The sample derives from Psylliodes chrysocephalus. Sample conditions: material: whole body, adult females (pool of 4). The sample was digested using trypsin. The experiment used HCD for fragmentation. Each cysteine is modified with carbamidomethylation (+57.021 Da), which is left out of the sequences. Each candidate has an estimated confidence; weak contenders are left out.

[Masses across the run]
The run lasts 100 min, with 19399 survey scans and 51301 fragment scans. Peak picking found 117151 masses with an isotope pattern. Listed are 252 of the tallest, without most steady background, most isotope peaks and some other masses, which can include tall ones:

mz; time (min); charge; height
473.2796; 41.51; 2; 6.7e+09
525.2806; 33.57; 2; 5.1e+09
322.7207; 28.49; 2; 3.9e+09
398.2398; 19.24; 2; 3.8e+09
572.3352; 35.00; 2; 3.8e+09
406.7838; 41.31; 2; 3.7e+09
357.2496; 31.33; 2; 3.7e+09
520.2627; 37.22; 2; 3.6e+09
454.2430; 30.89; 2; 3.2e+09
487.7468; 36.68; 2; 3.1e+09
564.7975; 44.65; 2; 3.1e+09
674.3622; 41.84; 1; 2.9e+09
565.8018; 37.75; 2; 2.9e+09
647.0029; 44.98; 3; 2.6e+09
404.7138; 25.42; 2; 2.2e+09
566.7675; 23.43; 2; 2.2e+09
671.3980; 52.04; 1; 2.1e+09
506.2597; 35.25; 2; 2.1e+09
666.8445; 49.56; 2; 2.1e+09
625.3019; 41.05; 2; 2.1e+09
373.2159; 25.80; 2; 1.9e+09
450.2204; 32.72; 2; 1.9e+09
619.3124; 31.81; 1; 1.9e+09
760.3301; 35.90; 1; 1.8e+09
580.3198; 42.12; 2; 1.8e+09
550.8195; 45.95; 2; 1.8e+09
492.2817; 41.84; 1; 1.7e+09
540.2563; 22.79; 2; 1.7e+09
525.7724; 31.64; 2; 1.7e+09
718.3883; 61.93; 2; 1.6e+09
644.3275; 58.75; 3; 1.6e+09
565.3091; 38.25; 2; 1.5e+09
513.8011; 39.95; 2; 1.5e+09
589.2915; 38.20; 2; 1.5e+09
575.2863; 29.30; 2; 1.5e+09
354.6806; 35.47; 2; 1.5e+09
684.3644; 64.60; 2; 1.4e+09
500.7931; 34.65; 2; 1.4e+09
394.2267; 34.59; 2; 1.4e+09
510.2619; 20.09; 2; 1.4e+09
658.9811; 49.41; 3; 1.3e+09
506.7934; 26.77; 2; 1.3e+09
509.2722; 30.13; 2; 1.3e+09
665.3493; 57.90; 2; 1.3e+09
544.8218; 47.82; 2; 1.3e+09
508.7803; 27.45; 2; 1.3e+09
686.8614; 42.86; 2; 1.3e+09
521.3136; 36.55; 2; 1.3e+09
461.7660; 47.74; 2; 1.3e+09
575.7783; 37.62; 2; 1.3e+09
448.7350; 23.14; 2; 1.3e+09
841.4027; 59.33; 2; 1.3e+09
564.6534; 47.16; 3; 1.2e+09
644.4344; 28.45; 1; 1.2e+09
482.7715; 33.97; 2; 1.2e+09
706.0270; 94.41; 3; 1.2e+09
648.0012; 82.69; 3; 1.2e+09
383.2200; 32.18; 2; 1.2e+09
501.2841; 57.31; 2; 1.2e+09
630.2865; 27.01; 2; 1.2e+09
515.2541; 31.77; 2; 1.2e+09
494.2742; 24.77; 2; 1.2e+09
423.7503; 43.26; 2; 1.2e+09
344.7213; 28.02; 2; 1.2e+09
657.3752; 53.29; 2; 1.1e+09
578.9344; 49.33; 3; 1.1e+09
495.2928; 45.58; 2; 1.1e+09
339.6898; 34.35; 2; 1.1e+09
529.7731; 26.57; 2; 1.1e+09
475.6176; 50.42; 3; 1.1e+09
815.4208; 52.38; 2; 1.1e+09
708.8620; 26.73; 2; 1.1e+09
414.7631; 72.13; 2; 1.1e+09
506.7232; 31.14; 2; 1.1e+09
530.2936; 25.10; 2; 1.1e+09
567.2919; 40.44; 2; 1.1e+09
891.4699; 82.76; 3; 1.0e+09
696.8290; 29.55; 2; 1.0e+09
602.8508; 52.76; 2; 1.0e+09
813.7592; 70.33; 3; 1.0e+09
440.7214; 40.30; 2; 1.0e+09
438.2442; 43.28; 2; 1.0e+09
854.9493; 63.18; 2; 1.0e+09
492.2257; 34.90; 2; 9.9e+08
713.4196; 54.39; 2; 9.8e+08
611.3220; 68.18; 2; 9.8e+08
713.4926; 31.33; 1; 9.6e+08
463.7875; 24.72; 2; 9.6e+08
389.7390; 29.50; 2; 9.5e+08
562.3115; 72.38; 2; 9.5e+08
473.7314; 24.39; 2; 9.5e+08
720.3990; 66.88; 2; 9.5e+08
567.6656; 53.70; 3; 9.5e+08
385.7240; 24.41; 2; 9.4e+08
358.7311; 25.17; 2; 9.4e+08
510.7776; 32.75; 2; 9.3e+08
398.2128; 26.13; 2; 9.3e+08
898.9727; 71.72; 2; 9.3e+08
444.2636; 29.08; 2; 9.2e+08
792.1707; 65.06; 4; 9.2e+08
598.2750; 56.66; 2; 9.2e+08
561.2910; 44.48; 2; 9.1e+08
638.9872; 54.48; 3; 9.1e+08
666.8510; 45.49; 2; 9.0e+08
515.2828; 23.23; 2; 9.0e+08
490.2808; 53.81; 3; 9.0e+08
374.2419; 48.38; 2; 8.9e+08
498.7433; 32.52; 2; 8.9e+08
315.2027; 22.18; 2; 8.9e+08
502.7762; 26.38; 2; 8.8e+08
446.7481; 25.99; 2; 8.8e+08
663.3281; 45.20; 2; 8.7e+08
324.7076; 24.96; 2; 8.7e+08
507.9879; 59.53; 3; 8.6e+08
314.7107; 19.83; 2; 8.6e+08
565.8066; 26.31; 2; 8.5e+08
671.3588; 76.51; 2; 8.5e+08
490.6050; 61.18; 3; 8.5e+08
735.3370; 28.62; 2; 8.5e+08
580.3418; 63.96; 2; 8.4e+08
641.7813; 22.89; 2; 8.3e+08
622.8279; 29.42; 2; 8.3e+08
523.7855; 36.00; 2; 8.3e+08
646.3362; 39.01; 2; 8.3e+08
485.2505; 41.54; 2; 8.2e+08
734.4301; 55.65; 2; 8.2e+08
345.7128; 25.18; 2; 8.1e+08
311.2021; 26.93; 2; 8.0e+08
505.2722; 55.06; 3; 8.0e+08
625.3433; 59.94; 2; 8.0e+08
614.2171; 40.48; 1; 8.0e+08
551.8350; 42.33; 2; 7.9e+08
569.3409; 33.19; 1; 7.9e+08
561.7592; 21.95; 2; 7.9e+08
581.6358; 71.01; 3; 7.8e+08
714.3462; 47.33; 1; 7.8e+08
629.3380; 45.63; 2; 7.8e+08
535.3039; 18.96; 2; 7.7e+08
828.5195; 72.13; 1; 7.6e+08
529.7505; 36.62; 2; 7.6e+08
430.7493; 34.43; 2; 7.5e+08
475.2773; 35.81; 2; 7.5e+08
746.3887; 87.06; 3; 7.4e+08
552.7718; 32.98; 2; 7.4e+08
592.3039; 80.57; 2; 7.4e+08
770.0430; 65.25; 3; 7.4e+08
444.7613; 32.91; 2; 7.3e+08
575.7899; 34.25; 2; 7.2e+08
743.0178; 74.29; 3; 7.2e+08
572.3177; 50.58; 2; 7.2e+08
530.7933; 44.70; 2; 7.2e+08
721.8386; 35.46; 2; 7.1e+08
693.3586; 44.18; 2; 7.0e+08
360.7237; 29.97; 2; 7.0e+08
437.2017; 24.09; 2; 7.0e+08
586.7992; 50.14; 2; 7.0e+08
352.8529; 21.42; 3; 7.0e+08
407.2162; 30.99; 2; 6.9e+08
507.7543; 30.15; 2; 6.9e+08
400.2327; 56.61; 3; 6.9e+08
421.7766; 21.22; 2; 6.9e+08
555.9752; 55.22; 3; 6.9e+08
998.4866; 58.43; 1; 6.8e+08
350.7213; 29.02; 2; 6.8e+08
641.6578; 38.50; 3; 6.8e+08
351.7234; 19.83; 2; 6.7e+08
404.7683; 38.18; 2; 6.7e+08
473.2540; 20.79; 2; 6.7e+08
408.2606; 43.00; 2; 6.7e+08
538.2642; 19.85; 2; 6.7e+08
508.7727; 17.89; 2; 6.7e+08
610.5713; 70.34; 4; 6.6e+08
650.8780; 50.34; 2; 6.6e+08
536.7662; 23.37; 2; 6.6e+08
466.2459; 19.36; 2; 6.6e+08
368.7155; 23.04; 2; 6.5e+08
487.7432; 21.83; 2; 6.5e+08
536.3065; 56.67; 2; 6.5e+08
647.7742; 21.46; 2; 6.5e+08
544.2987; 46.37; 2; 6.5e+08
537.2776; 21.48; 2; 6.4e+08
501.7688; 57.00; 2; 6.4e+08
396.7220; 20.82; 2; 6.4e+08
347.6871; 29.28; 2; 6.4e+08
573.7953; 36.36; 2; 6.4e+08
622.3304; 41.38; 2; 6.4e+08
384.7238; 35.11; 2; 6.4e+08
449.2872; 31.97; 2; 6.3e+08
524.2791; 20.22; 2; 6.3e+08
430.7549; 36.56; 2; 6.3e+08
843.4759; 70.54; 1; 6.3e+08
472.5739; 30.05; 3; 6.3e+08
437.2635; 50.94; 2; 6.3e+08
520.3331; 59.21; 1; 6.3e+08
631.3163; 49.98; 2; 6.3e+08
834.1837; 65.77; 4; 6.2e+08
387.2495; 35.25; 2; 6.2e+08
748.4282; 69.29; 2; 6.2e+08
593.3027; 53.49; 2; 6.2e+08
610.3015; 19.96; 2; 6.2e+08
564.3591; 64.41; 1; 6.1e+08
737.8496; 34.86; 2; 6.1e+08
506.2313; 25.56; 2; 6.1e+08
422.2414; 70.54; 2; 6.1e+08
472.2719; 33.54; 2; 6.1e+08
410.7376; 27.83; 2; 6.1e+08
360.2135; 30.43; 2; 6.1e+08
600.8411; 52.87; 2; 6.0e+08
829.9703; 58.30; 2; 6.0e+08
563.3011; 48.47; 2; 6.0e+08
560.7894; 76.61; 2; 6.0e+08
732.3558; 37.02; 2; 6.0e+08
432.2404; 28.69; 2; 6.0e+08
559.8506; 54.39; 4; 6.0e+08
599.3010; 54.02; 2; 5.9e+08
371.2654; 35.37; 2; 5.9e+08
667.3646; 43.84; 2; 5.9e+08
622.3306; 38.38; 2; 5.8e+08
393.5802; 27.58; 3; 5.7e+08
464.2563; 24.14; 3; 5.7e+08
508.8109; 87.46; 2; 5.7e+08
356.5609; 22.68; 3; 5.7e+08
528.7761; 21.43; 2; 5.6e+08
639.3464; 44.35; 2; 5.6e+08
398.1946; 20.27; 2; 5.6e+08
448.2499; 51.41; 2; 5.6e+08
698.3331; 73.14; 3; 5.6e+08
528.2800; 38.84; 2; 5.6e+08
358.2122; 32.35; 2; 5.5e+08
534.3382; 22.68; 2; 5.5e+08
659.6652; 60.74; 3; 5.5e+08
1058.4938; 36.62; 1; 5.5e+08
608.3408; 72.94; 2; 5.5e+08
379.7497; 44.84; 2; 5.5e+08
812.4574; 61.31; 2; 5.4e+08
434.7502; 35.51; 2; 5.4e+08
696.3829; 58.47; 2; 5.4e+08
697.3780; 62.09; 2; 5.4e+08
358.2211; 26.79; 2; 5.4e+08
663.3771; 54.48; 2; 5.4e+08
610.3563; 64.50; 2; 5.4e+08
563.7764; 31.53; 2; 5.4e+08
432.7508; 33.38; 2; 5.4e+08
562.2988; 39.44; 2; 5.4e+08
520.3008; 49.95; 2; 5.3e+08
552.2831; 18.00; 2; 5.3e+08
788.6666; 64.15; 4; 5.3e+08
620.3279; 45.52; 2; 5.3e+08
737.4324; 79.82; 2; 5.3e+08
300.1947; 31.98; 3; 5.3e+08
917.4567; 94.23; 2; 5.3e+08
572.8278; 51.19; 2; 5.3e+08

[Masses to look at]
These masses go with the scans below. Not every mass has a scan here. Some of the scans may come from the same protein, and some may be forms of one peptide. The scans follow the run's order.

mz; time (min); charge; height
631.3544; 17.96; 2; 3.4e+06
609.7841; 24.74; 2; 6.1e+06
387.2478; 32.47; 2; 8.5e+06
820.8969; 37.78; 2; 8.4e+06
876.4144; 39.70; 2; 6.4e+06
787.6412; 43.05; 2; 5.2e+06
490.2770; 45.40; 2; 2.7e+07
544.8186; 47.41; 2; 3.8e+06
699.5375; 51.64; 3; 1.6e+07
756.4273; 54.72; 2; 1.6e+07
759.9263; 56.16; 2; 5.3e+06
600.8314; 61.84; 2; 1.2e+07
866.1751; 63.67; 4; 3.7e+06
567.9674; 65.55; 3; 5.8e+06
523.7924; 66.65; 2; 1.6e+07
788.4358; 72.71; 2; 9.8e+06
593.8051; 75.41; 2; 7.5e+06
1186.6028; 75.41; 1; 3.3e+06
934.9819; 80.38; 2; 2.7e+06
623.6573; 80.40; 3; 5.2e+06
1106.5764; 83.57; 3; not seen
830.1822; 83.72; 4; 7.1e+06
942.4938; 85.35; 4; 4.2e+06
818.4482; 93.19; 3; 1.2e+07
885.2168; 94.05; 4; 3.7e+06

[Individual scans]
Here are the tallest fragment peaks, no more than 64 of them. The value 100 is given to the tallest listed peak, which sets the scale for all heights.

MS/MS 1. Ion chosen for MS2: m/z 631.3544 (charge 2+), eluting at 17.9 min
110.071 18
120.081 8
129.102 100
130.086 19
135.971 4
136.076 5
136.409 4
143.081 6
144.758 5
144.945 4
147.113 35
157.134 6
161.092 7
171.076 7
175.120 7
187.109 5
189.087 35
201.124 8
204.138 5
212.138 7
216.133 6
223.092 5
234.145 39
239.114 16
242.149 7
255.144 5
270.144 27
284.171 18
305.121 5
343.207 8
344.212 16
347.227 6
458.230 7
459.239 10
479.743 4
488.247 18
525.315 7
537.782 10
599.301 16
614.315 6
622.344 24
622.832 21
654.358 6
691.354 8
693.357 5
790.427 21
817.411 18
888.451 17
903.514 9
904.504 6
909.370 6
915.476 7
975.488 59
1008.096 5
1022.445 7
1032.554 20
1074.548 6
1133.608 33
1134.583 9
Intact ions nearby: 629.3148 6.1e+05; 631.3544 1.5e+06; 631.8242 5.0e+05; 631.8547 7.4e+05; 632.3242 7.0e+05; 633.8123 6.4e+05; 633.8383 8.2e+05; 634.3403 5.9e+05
Plausible peptides:
1. KTEIVNTEISK - secure
From: BRO1 domain-containing protein (PSYICH_LOCUS7960, A0A9P0CPY3)
Assigned peaks: {"y1-H2O": 129.102, "y1-NH3": 130.086, "y1": 147.113, "b2-H2O": 212.138, "y2-H2O": 216.133, "y2": 234.145, "y3": 347.227, "y4-NH3": 459.239, "precursor-H2O++": 622.344, "precursor-NH3++": 622.832, "y6": 691.354, "y7": 790.427, "y8": 903.514, "b8": 915.476, "y9": 1032.554, "y10": 1133.608}

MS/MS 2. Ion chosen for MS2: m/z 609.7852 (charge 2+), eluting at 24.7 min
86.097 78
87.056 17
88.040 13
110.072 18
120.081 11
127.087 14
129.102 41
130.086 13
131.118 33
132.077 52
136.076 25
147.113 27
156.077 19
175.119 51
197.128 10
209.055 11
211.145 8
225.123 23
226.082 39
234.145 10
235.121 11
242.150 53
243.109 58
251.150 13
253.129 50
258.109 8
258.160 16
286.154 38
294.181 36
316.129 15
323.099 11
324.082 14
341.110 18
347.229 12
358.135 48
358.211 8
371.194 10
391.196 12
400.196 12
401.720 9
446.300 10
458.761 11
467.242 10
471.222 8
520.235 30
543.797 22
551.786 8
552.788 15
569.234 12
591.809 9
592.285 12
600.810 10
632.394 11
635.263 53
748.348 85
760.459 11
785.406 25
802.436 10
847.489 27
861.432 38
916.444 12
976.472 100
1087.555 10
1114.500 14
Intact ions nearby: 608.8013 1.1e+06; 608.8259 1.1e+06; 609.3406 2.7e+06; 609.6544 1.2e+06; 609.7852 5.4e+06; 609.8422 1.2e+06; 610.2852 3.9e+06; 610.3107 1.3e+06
Plausible peptides:
1. NQDILDETDR - secure
From: BRO1 domain-containing protein (PSYICH_LOCUS7960, A0A9P0CPY3)
Assigned peaks: {"imm L/I": 86.097, "a1": 87.056, "imm D": 88.040, "y1": 175.119, "b2-NH3": 226.082, "b2": 243.109, "b3-NH3": 341.110, "b3": 358.135, "y3": 391.196, "b4": 471.222, "y4": 520.235, "y5": 635.263, "y6": 748.348, "y7": 861.432, "y8": 976.472}

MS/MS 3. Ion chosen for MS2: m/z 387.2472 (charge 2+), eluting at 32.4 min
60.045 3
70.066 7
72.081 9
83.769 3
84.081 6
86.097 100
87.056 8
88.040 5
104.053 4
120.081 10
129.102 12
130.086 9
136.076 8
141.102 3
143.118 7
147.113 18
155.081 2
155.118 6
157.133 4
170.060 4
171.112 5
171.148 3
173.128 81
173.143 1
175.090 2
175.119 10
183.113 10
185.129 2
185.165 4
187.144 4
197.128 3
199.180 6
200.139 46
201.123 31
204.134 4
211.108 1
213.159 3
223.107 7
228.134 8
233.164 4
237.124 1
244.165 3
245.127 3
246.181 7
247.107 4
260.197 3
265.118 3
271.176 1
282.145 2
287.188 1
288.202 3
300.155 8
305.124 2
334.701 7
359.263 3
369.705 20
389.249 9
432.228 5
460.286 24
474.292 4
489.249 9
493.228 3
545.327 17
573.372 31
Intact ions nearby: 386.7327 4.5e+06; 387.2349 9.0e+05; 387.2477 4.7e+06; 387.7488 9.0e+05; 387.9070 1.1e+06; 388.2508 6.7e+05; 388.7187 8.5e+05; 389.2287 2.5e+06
Plausible peptides:
1. SLLATLR - secure
From: Translation elongation factor EFTs/EF1B dimerisation domain-containing protein (PSYICH_LOCUS3567, A0A9P0CK33)
Assigned peaks: {"a1": 60.045, "imm L/I": 86.097, "internal LA-CO": 157.133, "a2": 173.128, "y1": 175.119, "b2-H2O": 183.113, "internal LA": 185.129, "b2": 201.123, "y2-NH3": 271.176, "y5++": 287.188, "y2": 288.202, "y3": 389.249, "y4": 460.286, "y5": 573.372}

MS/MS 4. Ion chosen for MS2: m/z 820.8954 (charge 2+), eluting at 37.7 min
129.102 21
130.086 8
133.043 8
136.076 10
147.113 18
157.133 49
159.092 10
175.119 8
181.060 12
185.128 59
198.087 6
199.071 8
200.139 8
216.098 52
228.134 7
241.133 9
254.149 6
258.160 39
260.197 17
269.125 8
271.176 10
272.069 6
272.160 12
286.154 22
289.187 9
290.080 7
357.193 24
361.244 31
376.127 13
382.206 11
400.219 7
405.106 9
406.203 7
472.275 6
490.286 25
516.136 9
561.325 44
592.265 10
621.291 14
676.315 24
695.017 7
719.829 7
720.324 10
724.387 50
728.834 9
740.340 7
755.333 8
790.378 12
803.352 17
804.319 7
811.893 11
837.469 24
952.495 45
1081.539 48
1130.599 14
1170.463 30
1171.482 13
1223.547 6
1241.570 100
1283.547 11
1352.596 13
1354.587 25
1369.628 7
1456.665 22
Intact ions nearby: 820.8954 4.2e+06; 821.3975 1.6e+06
Plausible peptides:
1. LASQCEDLYAETLK - secure
From: BRO1 domain-containing protein (PSYICH_LOCUS7960, A0A9P0CPY3)
Assigned peaks: {"y1-H2O": 129.102, "y1-NH3": 130.086, "imm C(cam)": 133.043, "imm Y": 136.076, "y1": 147.113, "a2": 157.133, "b2": 185.128, "internal SQ-H2O": 198.087, "internal SQ": 216.098, "b3-H2O": 254.149, "y2": 260.197, "internal CE-H2O": 272.069, "b3": 272.160, "internal CE": 290.080, "y3": 361.244, "internal SQC": 376.127, "b4-H2O": 382.206, "b4": 400.219, "internal CED": 405.106, "y4-H2O": 472.275, "y4": 490.286, "y5": 561.325, "y10++": 621.291, "y11-H2O++": 676.315, "y12-H2O++": 719.829, "y12-NH3++": 720.324, "y6": 724.387, "y12++": 728.834, "b7": 804.319, "precursor-H2O++": 811.893, "y7": 837.469, "y8": 952.495, "y9": 1081.539, "y10": 1241.570, "y11-NH3": 1352.596, "y11": 1369.628, "y12": 1456.665}

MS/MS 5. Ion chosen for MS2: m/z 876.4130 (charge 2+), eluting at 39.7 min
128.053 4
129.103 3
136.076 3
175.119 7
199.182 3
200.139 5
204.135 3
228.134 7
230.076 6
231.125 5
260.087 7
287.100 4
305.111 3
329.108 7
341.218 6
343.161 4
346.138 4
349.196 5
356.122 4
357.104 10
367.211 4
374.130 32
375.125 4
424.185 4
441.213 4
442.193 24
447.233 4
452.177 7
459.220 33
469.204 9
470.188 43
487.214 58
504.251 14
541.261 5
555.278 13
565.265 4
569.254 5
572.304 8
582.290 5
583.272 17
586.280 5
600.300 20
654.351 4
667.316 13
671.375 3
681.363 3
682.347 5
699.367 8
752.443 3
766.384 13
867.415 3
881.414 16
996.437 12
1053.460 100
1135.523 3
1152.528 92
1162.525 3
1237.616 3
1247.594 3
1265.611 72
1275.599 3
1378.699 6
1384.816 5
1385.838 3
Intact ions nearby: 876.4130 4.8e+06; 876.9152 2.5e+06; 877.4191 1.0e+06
Plausible peptides:
1. SGDNIIVGDDVYGGTNR - secure
From: cystathionine gamma-lyase (PSYICH_LOCUS1397, A0A9P0CIG1)
Assigned peaks: {"imm Y": 136.076, "y1": 175.119, "internal NI-CO": 200.139, "internal NI": 228.134, "internal DN": 230.076, "b3": 260.087, "internal GDN": 287.100, "internal NII": 341.218, "internal DNI": 343.161, "a4": 346.138, "b4-H2O": 356.122, "b4-NH3": 357.104, "b4": 374.130, "y8++": 441.213, "y4": 447.233, "a5": 459.220, "b5-H2O": 469.204, "b5-NH3": 470.188, "b5": 487.214, "y5": 504.251, "a6": 572.304, "b6-H2O": 582.290, "b6-NH3": 583.272, "b6": 600.300, "y6": 667.316, "a7": 671.375, "b7-H2O": 681.363, "b7-NH3": 682.347, "b7": 699.367, "y7": 766.384, "precursor-H2O++": 867.415, "y8": 881.414, "y9": 996.437, "y10": 1053.460, "y11": 1152.528, "y12-H2O": 1247.594, "y12": 1265.611, "y13": 1378.699}

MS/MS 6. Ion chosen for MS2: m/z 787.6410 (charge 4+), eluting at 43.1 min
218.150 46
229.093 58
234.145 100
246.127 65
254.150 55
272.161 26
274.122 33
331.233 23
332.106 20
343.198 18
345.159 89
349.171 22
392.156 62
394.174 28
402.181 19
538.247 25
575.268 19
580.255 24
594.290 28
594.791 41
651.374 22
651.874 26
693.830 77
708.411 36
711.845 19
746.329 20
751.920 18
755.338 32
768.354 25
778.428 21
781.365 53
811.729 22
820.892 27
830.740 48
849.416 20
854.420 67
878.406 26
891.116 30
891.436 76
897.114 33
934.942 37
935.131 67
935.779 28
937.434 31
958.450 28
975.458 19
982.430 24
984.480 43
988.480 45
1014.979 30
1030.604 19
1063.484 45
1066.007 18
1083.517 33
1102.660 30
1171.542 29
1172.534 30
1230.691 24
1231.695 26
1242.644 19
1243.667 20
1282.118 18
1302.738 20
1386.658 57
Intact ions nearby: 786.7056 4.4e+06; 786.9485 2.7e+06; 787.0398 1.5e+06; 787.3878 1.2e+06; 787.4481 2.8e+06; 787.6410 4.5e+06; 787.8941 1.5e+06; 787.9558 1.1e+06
Plausible peptides:
1. ALCIQAGPGIHLTGYAHPSGGLNNNCQLGR via the M+1 peak - probable
From: Translation elongation factor EFTs/EF1B dimerisation domain-containing protein (PSYICH_LOCUS3567, A0A9P0CK33)
Assigned peaks: {"internal LTG-H2O": 254.150, "internal LTG": 272.161, "b3": 345.159, "internal CIQ": 402.181, "y13++": 693.830, "y23+++": 811.729, "y24+++": 830.740, "y25+++": 854.420, "y26+++": 897.114, "y18++": 958.450, "y19++": 1014.979, "y20++": 1083.517, "y13": 1386.658}

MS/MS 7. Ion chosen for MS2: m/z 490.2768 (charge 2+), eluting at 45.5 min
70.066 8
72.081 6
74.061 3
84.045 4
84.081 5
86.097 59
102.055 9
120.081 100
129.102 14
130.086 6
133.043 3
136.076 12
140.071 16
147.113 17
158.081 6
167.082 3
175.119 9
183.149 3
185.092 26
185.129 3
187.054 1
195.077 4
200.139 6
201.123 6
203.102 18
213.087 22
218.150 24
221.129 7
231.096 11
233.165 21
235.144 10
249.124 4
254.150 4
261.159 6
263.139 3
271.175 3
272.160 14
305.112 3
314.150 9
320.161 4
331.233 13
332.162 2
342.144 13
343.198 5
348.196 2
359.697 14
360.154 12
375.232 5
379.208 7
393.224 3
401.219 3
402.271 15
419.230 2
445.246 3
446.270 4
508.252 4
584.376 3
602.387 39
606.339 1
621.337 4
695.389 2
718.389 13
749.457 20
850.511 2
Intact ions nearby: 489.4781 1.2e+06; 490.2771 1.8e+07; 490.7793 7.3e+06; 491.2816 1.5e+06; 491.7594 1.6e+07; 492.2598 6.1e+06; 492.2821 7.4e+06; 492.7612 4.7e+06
Plausible peptides:
1. ETFLSALAK - secure
From: BRO1 domain-containing protein (PSYICH_LOCUS7960, A0A9P0CPY3)
Assigned peaks: {"imm T": 74.061, "imm E-H2O": 84.045, "imm K-NH3": 84.081, "imm L/I": 86.097, "a1": 102.055, "imm F": 120.081, "y1-H2O": 129.102, "y1-NH3": 130.086, "y1": 147.113, "internal AL": 185.129, "y2-H2O": 200.139, "y2-NH3": 201.123, "a2": 203.102, "b2-H2O": 213.087, "y2": 218.150, "internal TF-CO": 221.129, "b2": 231.096, "internal FL-CO": 233.165, "internal TF": 249.124, "internal LSA-H2O": 254.150, "internal FL": 261.159, "internal LSA": 272.160, "y3": 331.233, "internal SALA": 343.198, "b3-H2O": 360.154, "y7++": 375.232, "y4": 402.271, "internal FLSA": 419.230, "y6-H2O": 584.376, "y6": 602.387, "y7": 749.457, "y8": 850.511}

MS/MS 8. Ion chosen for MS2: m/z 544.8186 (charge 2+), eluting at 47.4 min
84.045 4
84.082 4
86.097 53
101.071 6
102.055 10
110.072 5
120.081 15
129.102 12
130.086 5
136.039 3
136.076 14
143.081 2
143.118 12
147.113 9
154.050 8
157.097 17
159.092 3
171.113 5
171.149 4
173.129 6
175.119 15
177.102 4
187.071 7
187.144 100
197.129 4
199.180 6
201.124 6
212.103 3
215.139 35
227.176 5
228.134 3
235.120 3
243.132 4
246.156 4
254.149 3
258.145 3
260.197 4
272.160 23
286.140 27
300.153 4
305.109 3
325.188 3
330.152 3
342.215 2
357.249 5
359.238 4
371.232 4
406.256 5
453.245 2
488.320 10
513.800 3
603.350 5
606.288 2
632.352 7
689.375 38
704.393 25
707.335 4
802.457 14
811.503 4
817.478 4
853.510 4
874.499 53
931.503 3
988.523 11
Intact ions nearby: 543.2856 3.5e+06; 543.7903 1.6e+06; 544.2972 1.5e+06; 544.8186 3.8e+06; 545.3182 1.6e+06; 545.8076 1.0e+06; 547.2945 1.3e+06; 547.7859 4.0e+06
Plausible peptides:
1. TLGITDSLIR - secure
From: cystathionine gamma-lyase (PSYICH_LOCUS1397, A0A9P0CIG1)
Assigned peaks: {"imm L/I": 86.097, "internal LG-CO": 143.118, "internal LG": 171.113, "internal SL-CO": 173.129, "y1": 175.119, "a2": 187.144, "b2-H2O": 197.129, "internal LI-CO": 199.180, "internal SL": 201.124, "b2": 215.139, "internal LI": 227.176, "b3-H2O": 254.149, "b3": 272.160, "y4": 488.320, "y5": 603.350, "y6": 704.393, "y7": 817.478, "y8": 874.499}
Apparently also in the isolation window: VGEIGSWLAR, 2+, precursor 544.30. Ions: b2 157.097, y2 246.156, b3 286.140, y3 359.238, y5 632.352, y6 689.375, y7 802.457, y8 931.503, y9 988.523

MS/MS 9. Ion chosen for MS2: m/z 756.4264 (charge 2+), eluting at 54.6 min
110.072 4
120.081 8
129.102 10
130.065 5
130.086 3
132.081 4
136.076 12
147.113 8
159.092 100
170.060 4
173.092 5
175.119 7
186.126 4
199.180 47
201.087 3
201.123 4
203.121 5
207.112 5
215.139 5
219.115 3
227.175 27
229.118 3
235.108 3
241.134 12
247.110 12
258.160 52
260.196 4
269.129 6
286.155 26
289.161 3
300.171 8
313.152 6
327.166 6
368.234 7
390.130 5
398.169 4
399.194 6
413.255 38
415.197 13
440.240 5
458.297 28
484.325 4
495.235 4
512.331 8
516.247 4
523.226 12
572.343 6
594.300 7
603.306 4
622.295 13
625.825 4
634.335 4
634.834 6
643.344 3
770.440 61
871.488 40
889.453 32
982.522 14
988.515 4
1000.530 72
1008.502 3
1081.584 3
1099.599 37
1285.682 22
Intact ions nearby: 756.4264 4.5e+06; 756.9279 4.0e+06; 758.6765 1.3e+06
Plausible peptides:
1. LIWVETPTNPTLK - secure
From: cystathionine gamma-lyase (PSYICH_LOCUS1397, A0A9P0CIG1)
Assigned peaks: {"y1-H2O": 129.102, "y1-NH3": 130.086, "y1": 147.113, "imm W": 159.092, "a2": 199.180, "internal VE-CO": 201.123, "internal TL": 215.139, "b2": 227.175, "internal VE": 229.118, "internal WV-CO": 258.160, "y2": 260.196, "internal WV": 286.155, "internal IW": 300.171, "internal PTN": 313.152, "b3": 413.255, "internal WVE": 415.197, "y4": 458.297, "internal WVET": 516.247, "y5": 572.343, "y11-H2O++": 634.335, "y11-NH3++": 634.834, "y11++": 643.344, "y7": 770.440, "y8": 871.488, "y9-H2O": 982.522, "y9": 1000.530, "y10-H2O": 1081.584, "y10": 1099.599, "y11": 1285.682}

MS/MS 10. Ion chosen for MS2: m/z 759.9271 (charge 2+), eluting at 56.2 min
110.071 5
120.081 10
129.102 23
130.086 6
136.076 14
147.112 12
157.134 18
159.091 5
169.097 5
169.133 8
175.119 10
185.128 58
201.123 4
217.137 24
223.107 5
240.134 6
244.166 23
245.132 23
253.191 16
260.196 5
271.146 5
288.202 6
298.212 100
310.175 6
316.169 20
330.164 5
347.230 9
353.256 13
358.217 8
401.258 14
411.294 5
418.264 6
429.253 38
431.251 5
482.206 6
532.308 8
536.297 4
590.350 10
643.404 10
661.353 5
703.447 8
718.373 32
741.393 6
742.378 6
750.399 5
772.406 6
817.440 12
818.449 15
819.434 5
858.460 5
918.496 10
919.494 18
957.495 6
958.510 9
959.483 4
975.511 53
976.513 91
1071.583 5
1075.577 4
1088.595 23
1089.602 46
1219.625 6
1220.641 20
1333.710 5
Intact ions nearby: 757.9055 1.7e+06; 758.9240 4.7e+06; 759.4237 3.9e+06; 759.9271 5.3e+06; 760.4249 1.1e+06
Plausible peptides:
1. LALMIGTVGENASLK via the M+2 peak - secure
From: Translation elongation factor EFTs/EF1B dimerisation domain-containing protein (PSYICH_LOCUS3567, A0A9P0CK33)
Assigned peaks: {"y1-H2O": 129.102, "y1-NH3": 130.086, "y1": 147.112, "a2": 157.134, "b2": 185.128, "internal TV": 201.123, "internal LM-CO": 217.137, "internal LM": 245.132, "y2": 260.196, "b3": 298.212, "internal ALM": 316.169, "y3": 347.230, "internal LMI": 358.217, "a4": 401.258, "y4": 418.264, "b4": 429.253, "y5": 532.308, "y6": 661.353, "y7": 718.373, "y8": 817.440, "y8 13C": 818.449, "y9": 918.496, "y9 13C": 919.494, "y10-H2O": 957.495, "y10": 975.511, "y10 13C": 976.513, "y11": 1088.595, "y11 13C": 1089.602, "y12": 1219.625}

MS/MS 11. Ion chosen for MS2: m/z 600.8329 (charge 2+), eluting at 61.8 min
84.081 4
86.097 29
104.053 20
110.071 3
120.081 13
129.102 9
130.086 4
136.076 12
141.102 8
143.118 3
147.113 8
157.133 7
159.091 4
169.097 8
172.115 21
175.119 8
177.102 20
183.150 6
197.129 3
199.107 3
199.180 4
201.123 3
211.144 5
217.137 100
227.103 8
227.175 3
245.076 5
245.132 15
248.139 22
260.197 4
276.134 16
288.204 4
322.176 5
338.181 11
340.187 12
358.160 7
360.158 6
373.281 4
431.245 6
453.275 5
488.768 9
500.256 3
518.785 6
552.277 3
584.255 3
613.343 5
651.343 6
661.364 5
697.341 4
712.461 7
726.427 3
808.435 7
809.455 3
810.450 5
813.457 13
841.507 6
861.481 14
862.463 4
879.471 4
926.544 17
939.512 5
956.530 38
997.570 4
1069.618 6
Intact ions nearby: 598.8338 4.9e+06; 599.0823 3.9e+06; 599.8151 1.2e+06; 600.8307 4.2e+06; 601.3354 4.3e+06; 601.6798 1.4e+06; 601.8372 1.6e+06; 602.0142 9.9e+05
Plausible peptides:
1. MIDELPELLK - secure
From: BRO1 domain-containing protein (PSYICH_LOCUS7960, A0A9P0CPY3)
Assigned peaks: {"imm K-NH3": 84.081, "imm L/I": 86.097, "imm M": 104.053, "y1-H2O": 129.102, "y1-NH3": 130.086, "y1": 147.113, "internal LP-CO": 183.150, "internal PE-CO": 199.107, "internal LL-CO": 199.180, "internal LP": 211.144, "a2": 217.137, "internal PE": 227.103, "internal LL": 227.175, "internal DE": 245.076, "b2": 245.132, "y2": 260.197, "internal ELP-H2O": 322.176, "internal ELP": 340.187, "internal IDE": 358.160, "b3": 360.158, "y3": 373.281, "y6": 712.461, "y7": 841.507, "y8-NH3": 939.512, "y8": 956.530, "y9": 1069.618}

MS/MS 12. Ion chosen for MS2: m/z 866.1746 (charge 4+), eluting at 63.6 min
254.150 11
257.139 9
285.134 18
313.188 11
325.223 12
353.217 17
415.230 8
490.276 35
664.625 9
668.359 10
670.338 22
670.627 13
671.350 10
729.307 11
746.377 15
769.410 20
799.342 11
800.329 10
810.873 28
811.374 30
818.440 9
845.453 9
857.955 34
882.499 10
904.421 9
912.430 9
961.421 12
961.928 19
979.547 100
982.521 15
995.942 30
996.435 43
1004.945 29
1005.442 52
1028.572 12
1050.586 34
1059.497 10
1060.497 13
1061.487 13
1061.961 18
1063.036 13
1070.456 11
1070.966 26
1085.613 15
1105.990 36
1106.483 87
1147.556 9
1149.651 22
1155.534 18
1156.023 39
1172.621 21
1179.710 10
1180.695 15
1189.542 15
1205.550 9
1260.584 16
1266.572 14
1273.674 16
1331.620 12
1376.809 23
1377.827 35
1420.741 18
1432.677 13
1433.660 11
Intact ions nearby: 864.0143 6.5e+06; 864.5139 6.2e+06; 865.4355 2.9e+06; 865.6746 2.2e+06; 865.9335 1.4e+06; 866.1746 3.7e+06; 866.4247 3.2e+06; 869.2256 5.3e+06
Plausible peptides:
1. GFATSAIHHSQEPEQWDSMAVVAPLVSSTTFK via the M+3 peak - probable
From: cystathionine gamma-lyase (PSYICH_LOCUS1397, A0A9P0CIG1)
Assigned peaks: {"y9++": 490.276, "y6": 670.338, "y7": 769.410, "b15++": 810.873, "b15++ 13C": 811.374, "y8": 882.499, "b17++": 961.421, "b17++ 13C": 961.928, "y9": 979.547, "b18-H2O++": 995.942, "b18-NH3++": 996.435, "b18++": 1004.945, "b18++ 13C": 1005.442, "y10": 1050.586, "b19-NH3++": 1061.961, "b19++": 1070.456, "b19++ 13C": 1070.966, "b20++": 1105.990, "b20++ 13C": 1106.483, "y11": 1149.651, "b21++": 1155.534, "y23-NH3++": 1260.584, "b12": 1266.572}

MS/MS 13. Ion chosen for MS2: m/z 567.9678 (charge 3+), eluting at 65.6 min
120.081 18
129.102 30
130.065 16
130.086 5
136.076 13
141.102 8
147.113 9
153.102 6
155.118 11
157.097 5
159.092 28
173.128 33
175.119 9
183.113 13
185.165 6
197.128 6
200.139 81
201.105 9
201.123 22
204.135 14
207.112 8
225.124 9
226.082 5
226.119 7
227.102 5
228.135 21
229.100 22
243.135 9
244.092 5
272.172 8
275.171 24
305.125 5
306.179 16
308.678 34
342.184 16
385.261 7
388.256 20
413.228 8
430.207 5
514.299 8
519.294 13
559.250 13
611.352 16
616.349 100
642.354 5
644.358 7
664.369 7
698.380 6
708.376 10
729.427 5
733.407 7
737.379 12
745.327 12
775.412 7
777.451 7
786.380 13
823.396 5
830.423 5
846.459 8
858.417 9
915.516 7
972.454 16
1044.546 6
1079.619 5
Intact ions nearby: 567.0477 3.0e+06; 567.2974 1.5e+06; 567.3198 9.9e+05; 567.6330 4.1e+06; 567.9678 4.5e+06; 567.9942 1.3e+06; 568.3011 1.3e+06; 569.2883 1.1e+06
Plausible peptides:
1. NIWDKEWIPMIAGK via the M+1 peak - secure
From: BRO1 domain-containing protein (PSYICH_LOCUS7960, A0A9P0CPY3)
Assigned peaks: {"y1-H2O": 129.102, "y1-NH3": 130.086, "y1": 147.113, "imm W": 159.092, "a2": 200.139, "internal PM-CO": 201.105, "y2": 204.135, "b2": 228.135, "internal PM": 229.100, "y3": 275.171, "y6++": 308.678, "internal IPM": 342.184, "y4": 388.256, "internal WDK": 430.207, "y5": 519.294, "internal WDKE": 559.250, "y6": 616.349, "y7": 729.427, "y12++": 737.379, "b6": 786.380, "y8": 915.516, "b7": 972.454, "y9": 1044.546}

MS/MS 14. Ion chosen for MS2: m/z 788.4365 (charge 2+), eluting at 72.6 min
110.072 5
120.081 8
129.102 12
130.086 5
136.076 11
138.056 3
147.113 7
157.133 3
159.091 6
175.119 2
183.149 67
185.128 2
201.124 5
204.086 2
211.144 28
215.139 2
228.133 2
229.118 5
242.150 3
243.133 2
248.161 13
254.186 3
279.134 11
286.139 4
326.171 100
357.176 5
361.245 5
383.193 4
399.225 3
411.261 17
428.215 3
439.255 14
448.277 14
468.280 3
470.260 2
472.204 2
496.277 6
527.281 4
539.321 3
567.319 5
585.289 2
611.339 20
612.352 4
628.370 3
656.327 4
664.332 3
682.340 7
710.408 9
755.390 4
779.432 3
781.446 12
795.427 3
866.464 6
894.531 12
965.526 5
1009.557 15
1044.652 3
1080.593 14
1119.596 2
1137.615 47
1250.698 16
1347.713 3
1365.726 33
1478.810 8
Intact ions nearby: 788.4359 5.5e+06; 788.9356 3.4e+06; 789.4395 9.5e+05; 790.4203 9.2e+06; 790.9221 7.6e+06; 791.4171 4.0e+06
Plausible peptides:
1. PLDLGADLAVYSLTK - secure
From: cystathionine gamma-lyase (PSYICH_LOCUS1397, A0A9P0CIG1)
Assigned peaks: {"y1-H2O": 129.102, "y1-NH3": 130.086, "imm Y": 136.076, "y1": 147.113, "internal LA-CO": 157.133, "a2": 183.149, "internal LA": 185.128, "internal SL": 201.124, "b2": 211.144, "internal LT": 215.139, "internal LD": 229.118, "internal LGA": 242.150, "y2": 248.161, "internal DLG": 286.139, "b3": 326.171, "internal DLGA": 357.176, "y3": 361.245, "internal LDLG": 399.225, "a4": 411.261, "b4": 439.255, "y4": 448.277, "a5": 468.280, "b5": 496.277, "a6": 539.321, "b6": 567.319, "y5": 611.339, "b7-H2O": 664.332, "b7": 682.340, "y6": 710.408, "precursor-H2O++": 779.432, "y7": 781.446, "b8": 795.427, "b9": 866.464, "y8": 894.531, "b10": 965.526, "y9": 1009.557, "y10": 1080.593, "y11-H2O": 1119.596, "y11": 1137.615, "y12": 1250.698, "y13-H2O": 1347.713, "y13": 1365.726, "y14": 1478.810}

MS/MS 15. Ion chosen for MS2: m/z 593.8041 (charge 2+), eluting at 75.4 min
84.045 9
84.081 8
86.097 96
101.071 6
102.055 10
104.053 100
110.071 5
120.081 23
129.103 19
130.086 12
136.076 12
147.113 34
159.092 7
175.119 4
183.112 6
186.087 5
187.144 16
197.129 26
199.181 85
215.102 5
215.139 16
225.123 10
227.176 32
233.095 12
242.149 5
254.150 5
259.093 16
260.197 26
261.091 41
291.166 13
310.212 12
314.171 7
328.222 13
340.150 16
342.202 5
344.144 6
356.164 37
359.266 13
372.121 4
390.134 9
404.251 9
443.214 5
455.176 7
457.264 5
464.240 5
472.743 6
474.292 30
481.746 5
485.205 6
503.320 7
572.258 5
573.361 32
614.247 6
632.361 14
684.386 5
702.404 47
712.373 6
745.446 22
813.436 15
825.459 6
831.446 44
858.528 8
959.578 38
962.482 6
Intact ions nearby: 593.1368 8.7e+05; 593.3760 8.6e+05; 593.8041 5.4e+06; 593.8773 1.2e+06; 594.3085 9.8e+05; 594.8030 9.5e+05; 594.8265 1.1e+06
Plausible peptides:
1. (pyro)-QLMEEVDVLK - secure
From: BRO1 domain-containing protein (PSYICH_LOCUS7960, A0A9P0CPY3)
Assigned peaks: {"a1": 84.045, "imm K-NH3": 84.081, "imm L/I": 86.097, "imm Q": 101.071, "imm E": 102.055, "imm M": 104.053, "y1-H2O": 129.103, "y1-NH3": 130.086, "y1": 147.113, "a2": 197.129, "internal VD": 215.102, "b2": 225.123, "internal ME-CO": 233.095, "internal EE": 259.093, "y2": 260.197, "internal ME": 261.091, "internal VDV": 314.171, "internal EVD": 344.144, "b3": 356.164, "y3": 359.266, "internal MEE-H2O": 372.121, "internal MEE": 390.134, "internal EVDV": 443.214, "y4-NH3": 457.264, "y8-H2O++": 472.743, "y4": 474.292, "y8++": 481.746, "b4": 485.205, "y5": 573.361, "b5": 614.247, "y6-H2O": 684.386, "y6": 702.404, "y7-H2O": 813.436, "y7": 831.446, "y8": 962.482}

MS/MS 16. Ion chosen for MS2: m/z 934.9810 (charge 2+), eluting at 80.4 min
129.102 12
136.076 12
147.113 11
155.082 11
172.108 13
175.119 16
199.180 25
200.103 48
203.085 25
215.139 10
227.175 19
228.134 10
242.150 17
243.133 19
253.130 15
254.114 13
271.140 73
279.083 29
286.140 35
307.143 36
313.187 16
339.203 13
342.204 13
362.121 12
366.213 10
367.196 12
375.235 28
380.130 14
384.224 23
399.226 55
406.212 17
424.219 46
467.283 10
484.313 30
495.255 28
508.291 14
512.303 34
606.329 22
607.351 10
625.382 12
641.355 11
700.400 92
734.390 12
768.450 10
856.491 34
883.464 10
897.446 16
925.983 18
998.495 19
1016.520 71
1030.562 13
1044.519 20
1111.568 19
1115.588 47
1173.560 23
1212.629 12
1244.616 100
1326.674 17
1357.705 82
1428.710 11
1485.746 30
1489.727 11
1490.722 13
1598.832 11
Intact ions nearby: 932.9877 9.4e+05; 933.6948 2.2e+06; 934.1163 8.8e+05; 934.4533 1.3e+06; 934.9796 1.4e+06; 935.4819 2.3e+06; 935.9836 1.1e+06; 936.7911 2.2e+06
Plausible peptides:
1. QAALGAIAEFYQSLVCK - secure
From: BRO1 domain-containing protein (PSYICH_LOCUS7960, A0A9P0CPY3)
Assigned peaks: {"y1-H2O": 129.102, "imm Y": 136.076, "y1": 147.113, "a2": 172.108, "b2": 200.103, "internal ALG": 242.150, "b3-H2O": 253.130, "b3-NH3": 254.114, "b3": 271.140, "y2": 307.143, "internal AALG": 313.187, "b4-H2O": 366.213, "b4-NH3": 367.196, "b4": 384.224, "y3": 406.212, "b5-NH3": 424.219, "b6-NH3": 495.255, "y5": 606.329, "b7-H2O": 607.351, "y6": 734.390, "y7": 897.446, "precursor-H2O++": 925.983, "y8": 1044.519, "y9": 1173.560, "y12": 1428.710, "y13": 1485.746, "y14": 1598.832}

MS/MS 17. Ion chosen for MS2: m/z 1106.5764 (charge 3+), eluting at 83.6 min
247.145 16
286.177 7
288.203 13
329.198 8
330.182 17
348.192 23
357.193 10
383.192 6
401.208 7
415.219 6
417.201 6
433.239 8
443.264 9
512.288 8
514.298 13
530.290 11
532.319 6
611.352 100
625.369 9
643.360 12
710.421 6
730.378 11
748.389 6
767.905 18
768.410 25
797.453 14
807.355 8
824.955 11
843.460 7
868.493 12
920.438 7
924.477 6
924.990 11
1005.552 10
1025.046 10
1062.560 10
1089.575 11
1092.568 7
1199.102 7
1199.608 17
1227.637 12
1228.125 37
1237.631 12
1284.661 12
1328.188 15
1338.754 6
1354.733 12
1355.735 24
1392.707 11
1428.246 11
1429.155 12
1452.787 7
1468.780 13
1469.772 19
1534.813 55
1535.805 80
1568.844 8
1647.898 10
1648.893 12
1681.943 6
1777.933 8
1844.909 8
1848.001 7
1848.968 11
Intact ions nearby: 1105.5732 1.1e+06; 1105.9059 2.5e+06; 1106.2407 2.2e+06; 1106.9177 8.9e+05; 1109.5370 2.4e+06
Plausible peptides:
1. VFTLAESLGGYESLAELPSIMTHASVPPELR via the M+3 peak - secure
From: cystathionine gamma-lyase (PSYICH_LOCUS1397, A0A9P0CIG1)
Assigned peaks: {"b2": 247.145, "internal TLA": 286.177, "y2": 288.203, "b3-H2O": 330.182, "b3": 348.192, "internal TLAE": 415.219, "b4-H2O": 443.264, "y4": 514.298, "b5": 532.319, "y5": 611.352, "y6": 710.421, "b7-H2O": 730.378, "b7": 748.389, "y14++": 767.905, "y14++ 13C": 768.410, "y7": 797.453, "b8-H2O": 843.460, "y8": 868.493, "y17++": 924.477, "y9": 1005.552, "y10-NH3": 1089.575, "y22++": 1199.102, "y22++ 13C": 1199.608, "y23++": 1227.637, "y11": 1237.631, "y14": 1534.813, "y14 13C": 1535.805, "y15": 1647.898, "y15 13C": 1648.893, "y17": 1848.001}

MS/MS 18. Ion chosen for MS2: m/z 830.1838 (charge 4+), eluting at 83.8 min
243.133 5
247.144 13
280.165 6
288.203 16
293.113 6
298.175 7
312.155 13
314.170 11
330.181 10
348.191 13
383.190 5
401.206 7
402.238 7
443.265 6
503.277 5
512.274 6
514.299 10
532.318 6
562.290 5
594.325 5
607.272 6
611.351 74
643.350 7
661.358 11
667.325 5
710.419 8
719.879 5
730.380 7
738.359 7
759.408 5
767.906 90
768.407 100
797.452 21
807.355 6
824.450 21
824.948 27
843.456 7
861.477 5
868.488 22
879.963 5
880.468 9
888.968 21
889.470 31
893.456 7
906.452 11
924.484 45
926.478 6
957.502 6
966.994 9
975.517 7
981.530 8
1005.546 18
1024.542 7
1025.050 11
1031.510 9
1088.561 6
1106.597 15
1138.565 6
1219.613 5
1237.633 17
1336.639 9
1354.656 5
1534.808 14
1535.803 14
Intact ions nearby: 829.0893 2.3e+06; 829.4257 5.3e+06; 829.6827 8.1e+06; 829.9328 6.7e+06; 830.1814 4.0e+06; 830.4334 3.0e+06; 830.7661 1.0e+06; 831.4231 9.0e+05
Plausible peptides:
1. VFTLAESLGGYESLAELPSIMTHASVPPELR via the M+3 peak - secure
From: cystathionine gamma-lyase (PSYICH_LOCUS1397, A0A9P0CIG1)
Assigned peaks: {"internal EL": 243.133, "b2": 247.144, "internal LPS-H2O": 280.165, "y2": 288.203, "internal YE": 293.113, "internal LPS": 298.175, "internal LAE": 314.170, "b3-H2O": 330.181, "b3": 348.191, "internal LAES": 401.206, "b4-H2O": 443.265, "y9++": 503.277, "y14+++": 512.274, "y4": 514.299, "b5": 532.318, "y5-NH3": 594.325, "y5": 611.351, "b6-H2O": 643.350, "b6": 661.358, "internal PSIMTH": 667.325, "y6": 710.419, "b7-H2O": 730.380, "y14++": 767.906, "y14++ 13C": 768.407, "y7": 797.452, "y15++": 824.450, "y15++ 13C": 824.948, "b8-H2O": 843.456, "b8": 861.477, "y8": 868.488, "y16-H2O++": 879.963, "y16-H2O++ 13C": 880.468, "y16++": 888.968, "y16++ 13C": 889.470, "y17++": 924.484, "b10-H2O": 957.502, "b10": 975.517, "y9": 1005.546, "y19++": 1024.542, "y19++ 13C": 1025.050, "y10": 1106.597, "b11": 1138.565, "y11-H2O": 1219.613, "y11": 1237.633, "b13-H2O": 1336.639, "b13": 1354.656, "y14": 1534.808, "y14 13C": 1535.803}

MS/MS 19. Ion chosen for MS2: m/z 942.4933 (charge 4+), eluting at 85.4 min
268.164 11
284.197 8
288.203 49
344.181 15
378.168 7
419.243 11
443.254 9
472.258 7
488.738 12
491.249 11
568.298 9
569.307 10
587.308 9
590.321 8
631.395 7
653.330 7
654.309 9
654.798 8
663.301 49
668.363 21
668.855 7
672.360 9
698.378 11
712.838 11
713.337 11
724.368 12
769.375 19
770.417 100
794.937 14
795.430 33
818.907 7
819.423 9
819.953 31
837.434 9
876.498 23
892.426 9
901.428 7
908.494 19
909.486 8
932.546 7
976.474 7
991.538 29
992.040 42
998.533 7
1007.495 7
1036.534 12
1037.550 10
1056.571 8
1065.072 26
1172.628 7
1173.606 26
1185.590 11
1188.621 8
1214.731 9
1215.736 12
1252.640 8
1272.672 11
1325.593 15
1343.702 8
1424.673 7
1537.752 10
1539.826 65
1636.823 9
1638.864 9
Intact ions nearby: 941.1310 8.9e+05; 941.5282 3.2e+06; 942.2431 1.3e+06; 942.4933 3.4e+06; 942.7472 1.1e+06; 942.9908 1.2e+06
Plausible peptides:
1. VLPLAHPMSQNFSDVFTELVPVAVHQALASYDIR via the M+2 peak - secure
From: BRO1 domain-containing protein (PSYICH_LOCUS7960, A0A9P0CPY3)
Assigned peaks: {"internal PVA": 268.164, "y2": 288.203, "internal TEL": 344.181, "internal FTE": 378.168, "internal PLAH": 419.243, "internal TELV": 443.254, "internal FTEL": 491.249, "y10++": 587.308, "b6": 631.395, "y5": 653.330, "y12++": 672.360, "y6": 724.368, "b14++": 769.375, "y14++": 770.417, "b15++": 818.907, "y7-H2O": 819.423, "y15++": 819.953, "y7": 837.434, "y16++": 876.498, "y8": 908.494, "y18++": 991.538, "y18++ 13C": 992.040, "b18++": 1007.495, "y9": 1036.534, "b10-H2O": 1056.571, "y19++": 1065.072, "y10": 1173.606, "b11": 1188.621, "y11": 1272.672, "y12": 1343.702, "b14": 1537.752, "y14": 1539.826, "b15": 1636.823}

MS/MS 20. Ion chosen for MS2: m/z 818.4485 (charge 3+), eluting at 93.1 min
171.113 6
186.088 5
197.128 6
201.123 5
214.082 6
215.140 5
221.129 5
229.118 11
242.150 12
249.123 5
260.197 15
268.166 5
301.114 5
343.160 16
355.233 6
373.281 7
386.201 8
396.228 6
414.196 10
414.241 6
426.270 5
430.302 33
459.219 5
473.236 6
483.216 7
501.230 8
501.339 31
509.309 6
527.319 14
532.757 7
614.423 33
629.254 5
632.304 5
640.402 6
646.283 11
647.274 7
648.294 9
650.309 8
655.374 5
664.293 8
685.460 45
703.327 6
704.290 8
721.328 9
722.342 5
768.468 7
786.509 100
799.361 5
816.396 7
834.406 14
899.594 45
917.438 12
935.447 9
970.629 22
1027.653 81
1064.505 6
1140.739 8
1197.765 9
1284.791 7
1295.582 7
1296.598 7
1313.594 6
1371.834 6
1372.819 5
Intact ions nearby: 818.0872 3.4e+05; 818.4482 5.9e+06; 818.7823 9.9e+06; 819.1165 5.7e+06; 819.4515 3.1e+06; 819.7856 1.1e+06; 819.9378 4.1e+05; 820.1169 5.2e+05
Plausible peptides:
1. LDNASYGLTFSSGLGAITAIAGLLK - secure
From: cystathionine gamma-lyase (PSYICH_LOCUS1397, A0A9P0CIG1)
Assigned peaks: {"internal GL": 171.113, "internal NA": 186.088, "internal LT-H2O": 197.128, "a2": 201.123, "internal LT": 215.140, "internal TF-CO": 221.129, "b2": 229.118, "internal LGA": 242.150, "internal TF": 249.123, "y2": 260.197, "internal DNA": 301.114, "b3": 343.160, "internal LGAI": 355.233, "y3": 373.281, "a4": 386.201, "b4": 414.196, "y4": 430.302, "a5": 473.236, "b5-H2O": 483.216, "b5": 501.230, "y5": 501.339, "y6": 614.423, "b6-H2O": 646.283, "b6": 664.293, "y7": 685.460, "b7-NH3": 704.290, "y8": 786.509, "b8-H2O": 816.396, "b8": 834.406, "y9": 899.594, "b9-H2O": 917.438, "b9": 935.447, "y10": 970.629, "y11": 1027.653, "b10-H2O": 1064.505, "y12": 1140.739, "y13": 1197.765, "y14": 1284.791, "b13-H2O": 1295.582, "b13": 1313.594}

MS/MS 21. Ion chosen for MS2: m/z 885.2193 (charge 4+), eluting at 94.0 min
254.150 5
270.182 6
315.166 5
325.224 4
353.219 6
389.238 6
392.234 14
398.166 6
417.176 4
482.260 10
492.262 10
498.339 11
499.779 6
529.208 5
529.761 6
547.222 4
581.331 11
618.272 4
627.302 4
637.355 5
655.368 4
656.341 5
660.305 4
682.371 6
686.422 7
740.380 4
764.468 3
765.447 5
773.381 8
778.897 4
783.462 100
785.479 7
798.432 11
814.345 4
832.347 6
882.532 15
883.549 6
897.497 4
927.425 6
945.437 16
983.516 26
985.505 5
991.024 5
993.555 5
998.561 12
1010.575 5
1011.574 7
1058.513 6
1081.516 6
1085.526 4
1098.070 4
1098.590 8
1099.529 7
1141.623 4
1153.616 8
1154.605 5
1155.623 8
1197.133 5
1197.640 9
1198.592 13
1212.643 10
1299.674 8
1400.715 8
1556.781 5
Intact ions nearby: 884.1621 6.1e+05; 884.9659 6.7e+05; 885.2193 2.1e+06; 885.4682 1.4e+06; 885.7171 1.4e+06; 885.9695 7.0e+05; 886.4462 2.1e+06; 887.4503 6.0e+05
Plausible peptides:
1. EASQMLN(deam)GLLASLNLPAAIEVTSGGSEVPPSILEK via the M+1 peak - probable
From: BRO1 domain-containing protein (PSYICH_LOCUS7960, A0A9P0CPY3)
Assigned peaks: {"internal SLN": 315.166, "internal LPAA": 353.219, "y3": 389.238, "y7++": 392.234, "b4-H2O": 398.166, "internal MLN(deam)G": 417.176, "internal PAAIE": 482.260, "b5-H2O": 529.208, "b5": 547.222, "internal PAAIEV": 581.331, "internal PPSILE": 637.355, "b6": 660.305, "y7-H2O": 765.447, "y7": 783.462, "b8-H2O": 814.345, "b8": 832.347, "y8": 882.532, "b9-H2O": 927.425, "b9": 945.437, "y20++": 991.024, "y9-H2O": 993.555, "y9": 1011.574, "b10": 1058.513, "y10": 1098.590, "y11": 1155.623, "b12-H2O": 1198.592, "y12": 1212.643, "y13": 1299.674, "y14": 1400.715, "b15": 1556.781}

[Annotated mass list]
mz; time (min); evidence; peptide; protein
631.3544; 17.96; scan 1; KTEIVNTEISK; BRO1 domain-containing protein (A0A9P0CPY3)
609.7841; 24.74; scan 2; NQDILDETDR; BRO1 domain-containing protein (A0A9P0CPY3)
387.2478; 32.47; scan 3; SLLATLR; Translation elongation factor EFTs/EF1B dimerisation domain-containing protein (A0A9P0CK33)
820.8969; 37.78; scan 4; LASQCEDLYAETLK; BRO1 domain-containing protein (A0A9P0CPY3)
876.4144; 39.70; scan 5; SGDNIIVGDDVYGGTNR; cystathionine gamma-lyase (A0A9P0CIG1)
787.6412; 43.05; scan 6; ALCIQAGPGIHLTGYAHPSGGLNNNCQLGR via the M+1 peak; Translation elongation factor EFTs/EF1B dimerisation domain-containing protein (A0A9P0CK33)
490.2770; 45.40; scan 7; ETFLSALAK; BRO1 domain-containing protein (A0A9P0CPY3)
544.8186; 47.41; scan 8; TLGITDSLIR; cystathionine gamma-lyase (A0A9P0CIG1)
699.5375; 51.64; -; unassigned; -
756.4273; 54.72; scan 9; LIWVETPTNPTLK; cystathionine gamma-lyase (A0A9P0CIG1)
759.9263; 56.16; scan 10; LALMIGTVGENASLK via the M+2 peak; Translation elongation factor EFTs/EF1B dimerisation domain-containing protein (A0A9P0CK33)
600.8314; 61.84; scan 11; MIDELPELLK; BRO1 domain-containing protein (A0A9P0CPY3)
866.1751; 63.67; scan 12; GFATSAIHHSQEPEQWDSMAVVAPLVSSTTFK via the M+3 peak; cystathionine gamma-lyase (A0A9P0CIG1)
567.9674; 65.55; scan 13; NIWDKEWIPMIAGK via the M+1 peak; BRO1 domain-containing protein (A0A9P0CPY3)
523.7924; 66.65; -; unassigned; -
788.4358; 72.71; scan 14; PLDLGADLAVYSLTK; cystathionine gamma-lyase (A0A9P0CIG1)
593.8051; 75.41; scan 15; (pyro)-QLMEEVDVLK; BRO1 domain-containing protein (A0A9P0CPY3)
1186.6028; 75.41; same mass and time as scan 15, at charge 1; (pyro)-QLMEEVDVLK; BRO1 domain-containing protein (A0A9P0CPY3)
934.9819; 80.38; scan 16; QAALGAIAEFYQSLVCK; BRO1 domain-containing protein (A0A9P0CPY3)
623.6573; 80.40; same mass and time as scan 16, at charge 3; QAALGAIAEFYQSLVCK; BRO1 domain-containing protein (A0A9P0CPY3)
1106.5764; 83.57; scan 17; VFTLAESLGGYESLAELPSIMTHASVPPELR via the M+3 peak; cystathionine gamma-lyase (A0A9P0CIG1)
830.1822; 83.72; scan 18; VFTLAESLGGYESLAELPSIMTHASVPPELR via the M+3 peak; cystathionine gamma-lyase (A0A9P0CIG1)
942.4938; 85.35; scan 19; VLPLAHPMSQNFSDVFTELVPVAVHQALASYDIR via the M+2 peak; BRO1 domain-containing protein (A0A9P0CPY3)
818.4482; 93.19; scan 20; LDNASYGLTFSSGLGAITAIAGLLK; cystathionine gamma-lyase (A0A9P0CIG1)
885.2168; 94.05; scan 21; EASQMLN(deam)GLLASLNLPAAIEVTSGGSEVPPSILEK via the M+1 peak; BRO1 domain-containing protein (A0A9P0CPY3)

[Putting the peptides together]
- Scans 1, 2, 4, 7, 11, 13, 15, 16, 19 and 21: 10 peptides of BRO1 domain-containing protein (PSYICH_LOCUS7960, A0A9P0CPY3). These scans cover residues 49-62, 71-101, 175-219, 222-256, 272-281, 283-292, 389-398 and 417-425 of its 633 residues.
- Scans 3, 6 and 10: 3 peptides of Translation elongation factor EFTs/EF1B dimerisation domain-containing protein (PSYICH_LOCUS3567, A0A9P0CK33). These scans cover residues 45-51, 180-194 and 196-225 of its 328 residues.
- Scans 5, 8, 9, 12, 14, 17, 18 and 20: 7 peptides of cystathionine gamma-lyase (PSYICH_LOCUS1397, A0A9P0CIG1). These scans cover residues 21-52, 82-123, 157-169, 201-215, 337-367 and 369-378 of its 401 residues.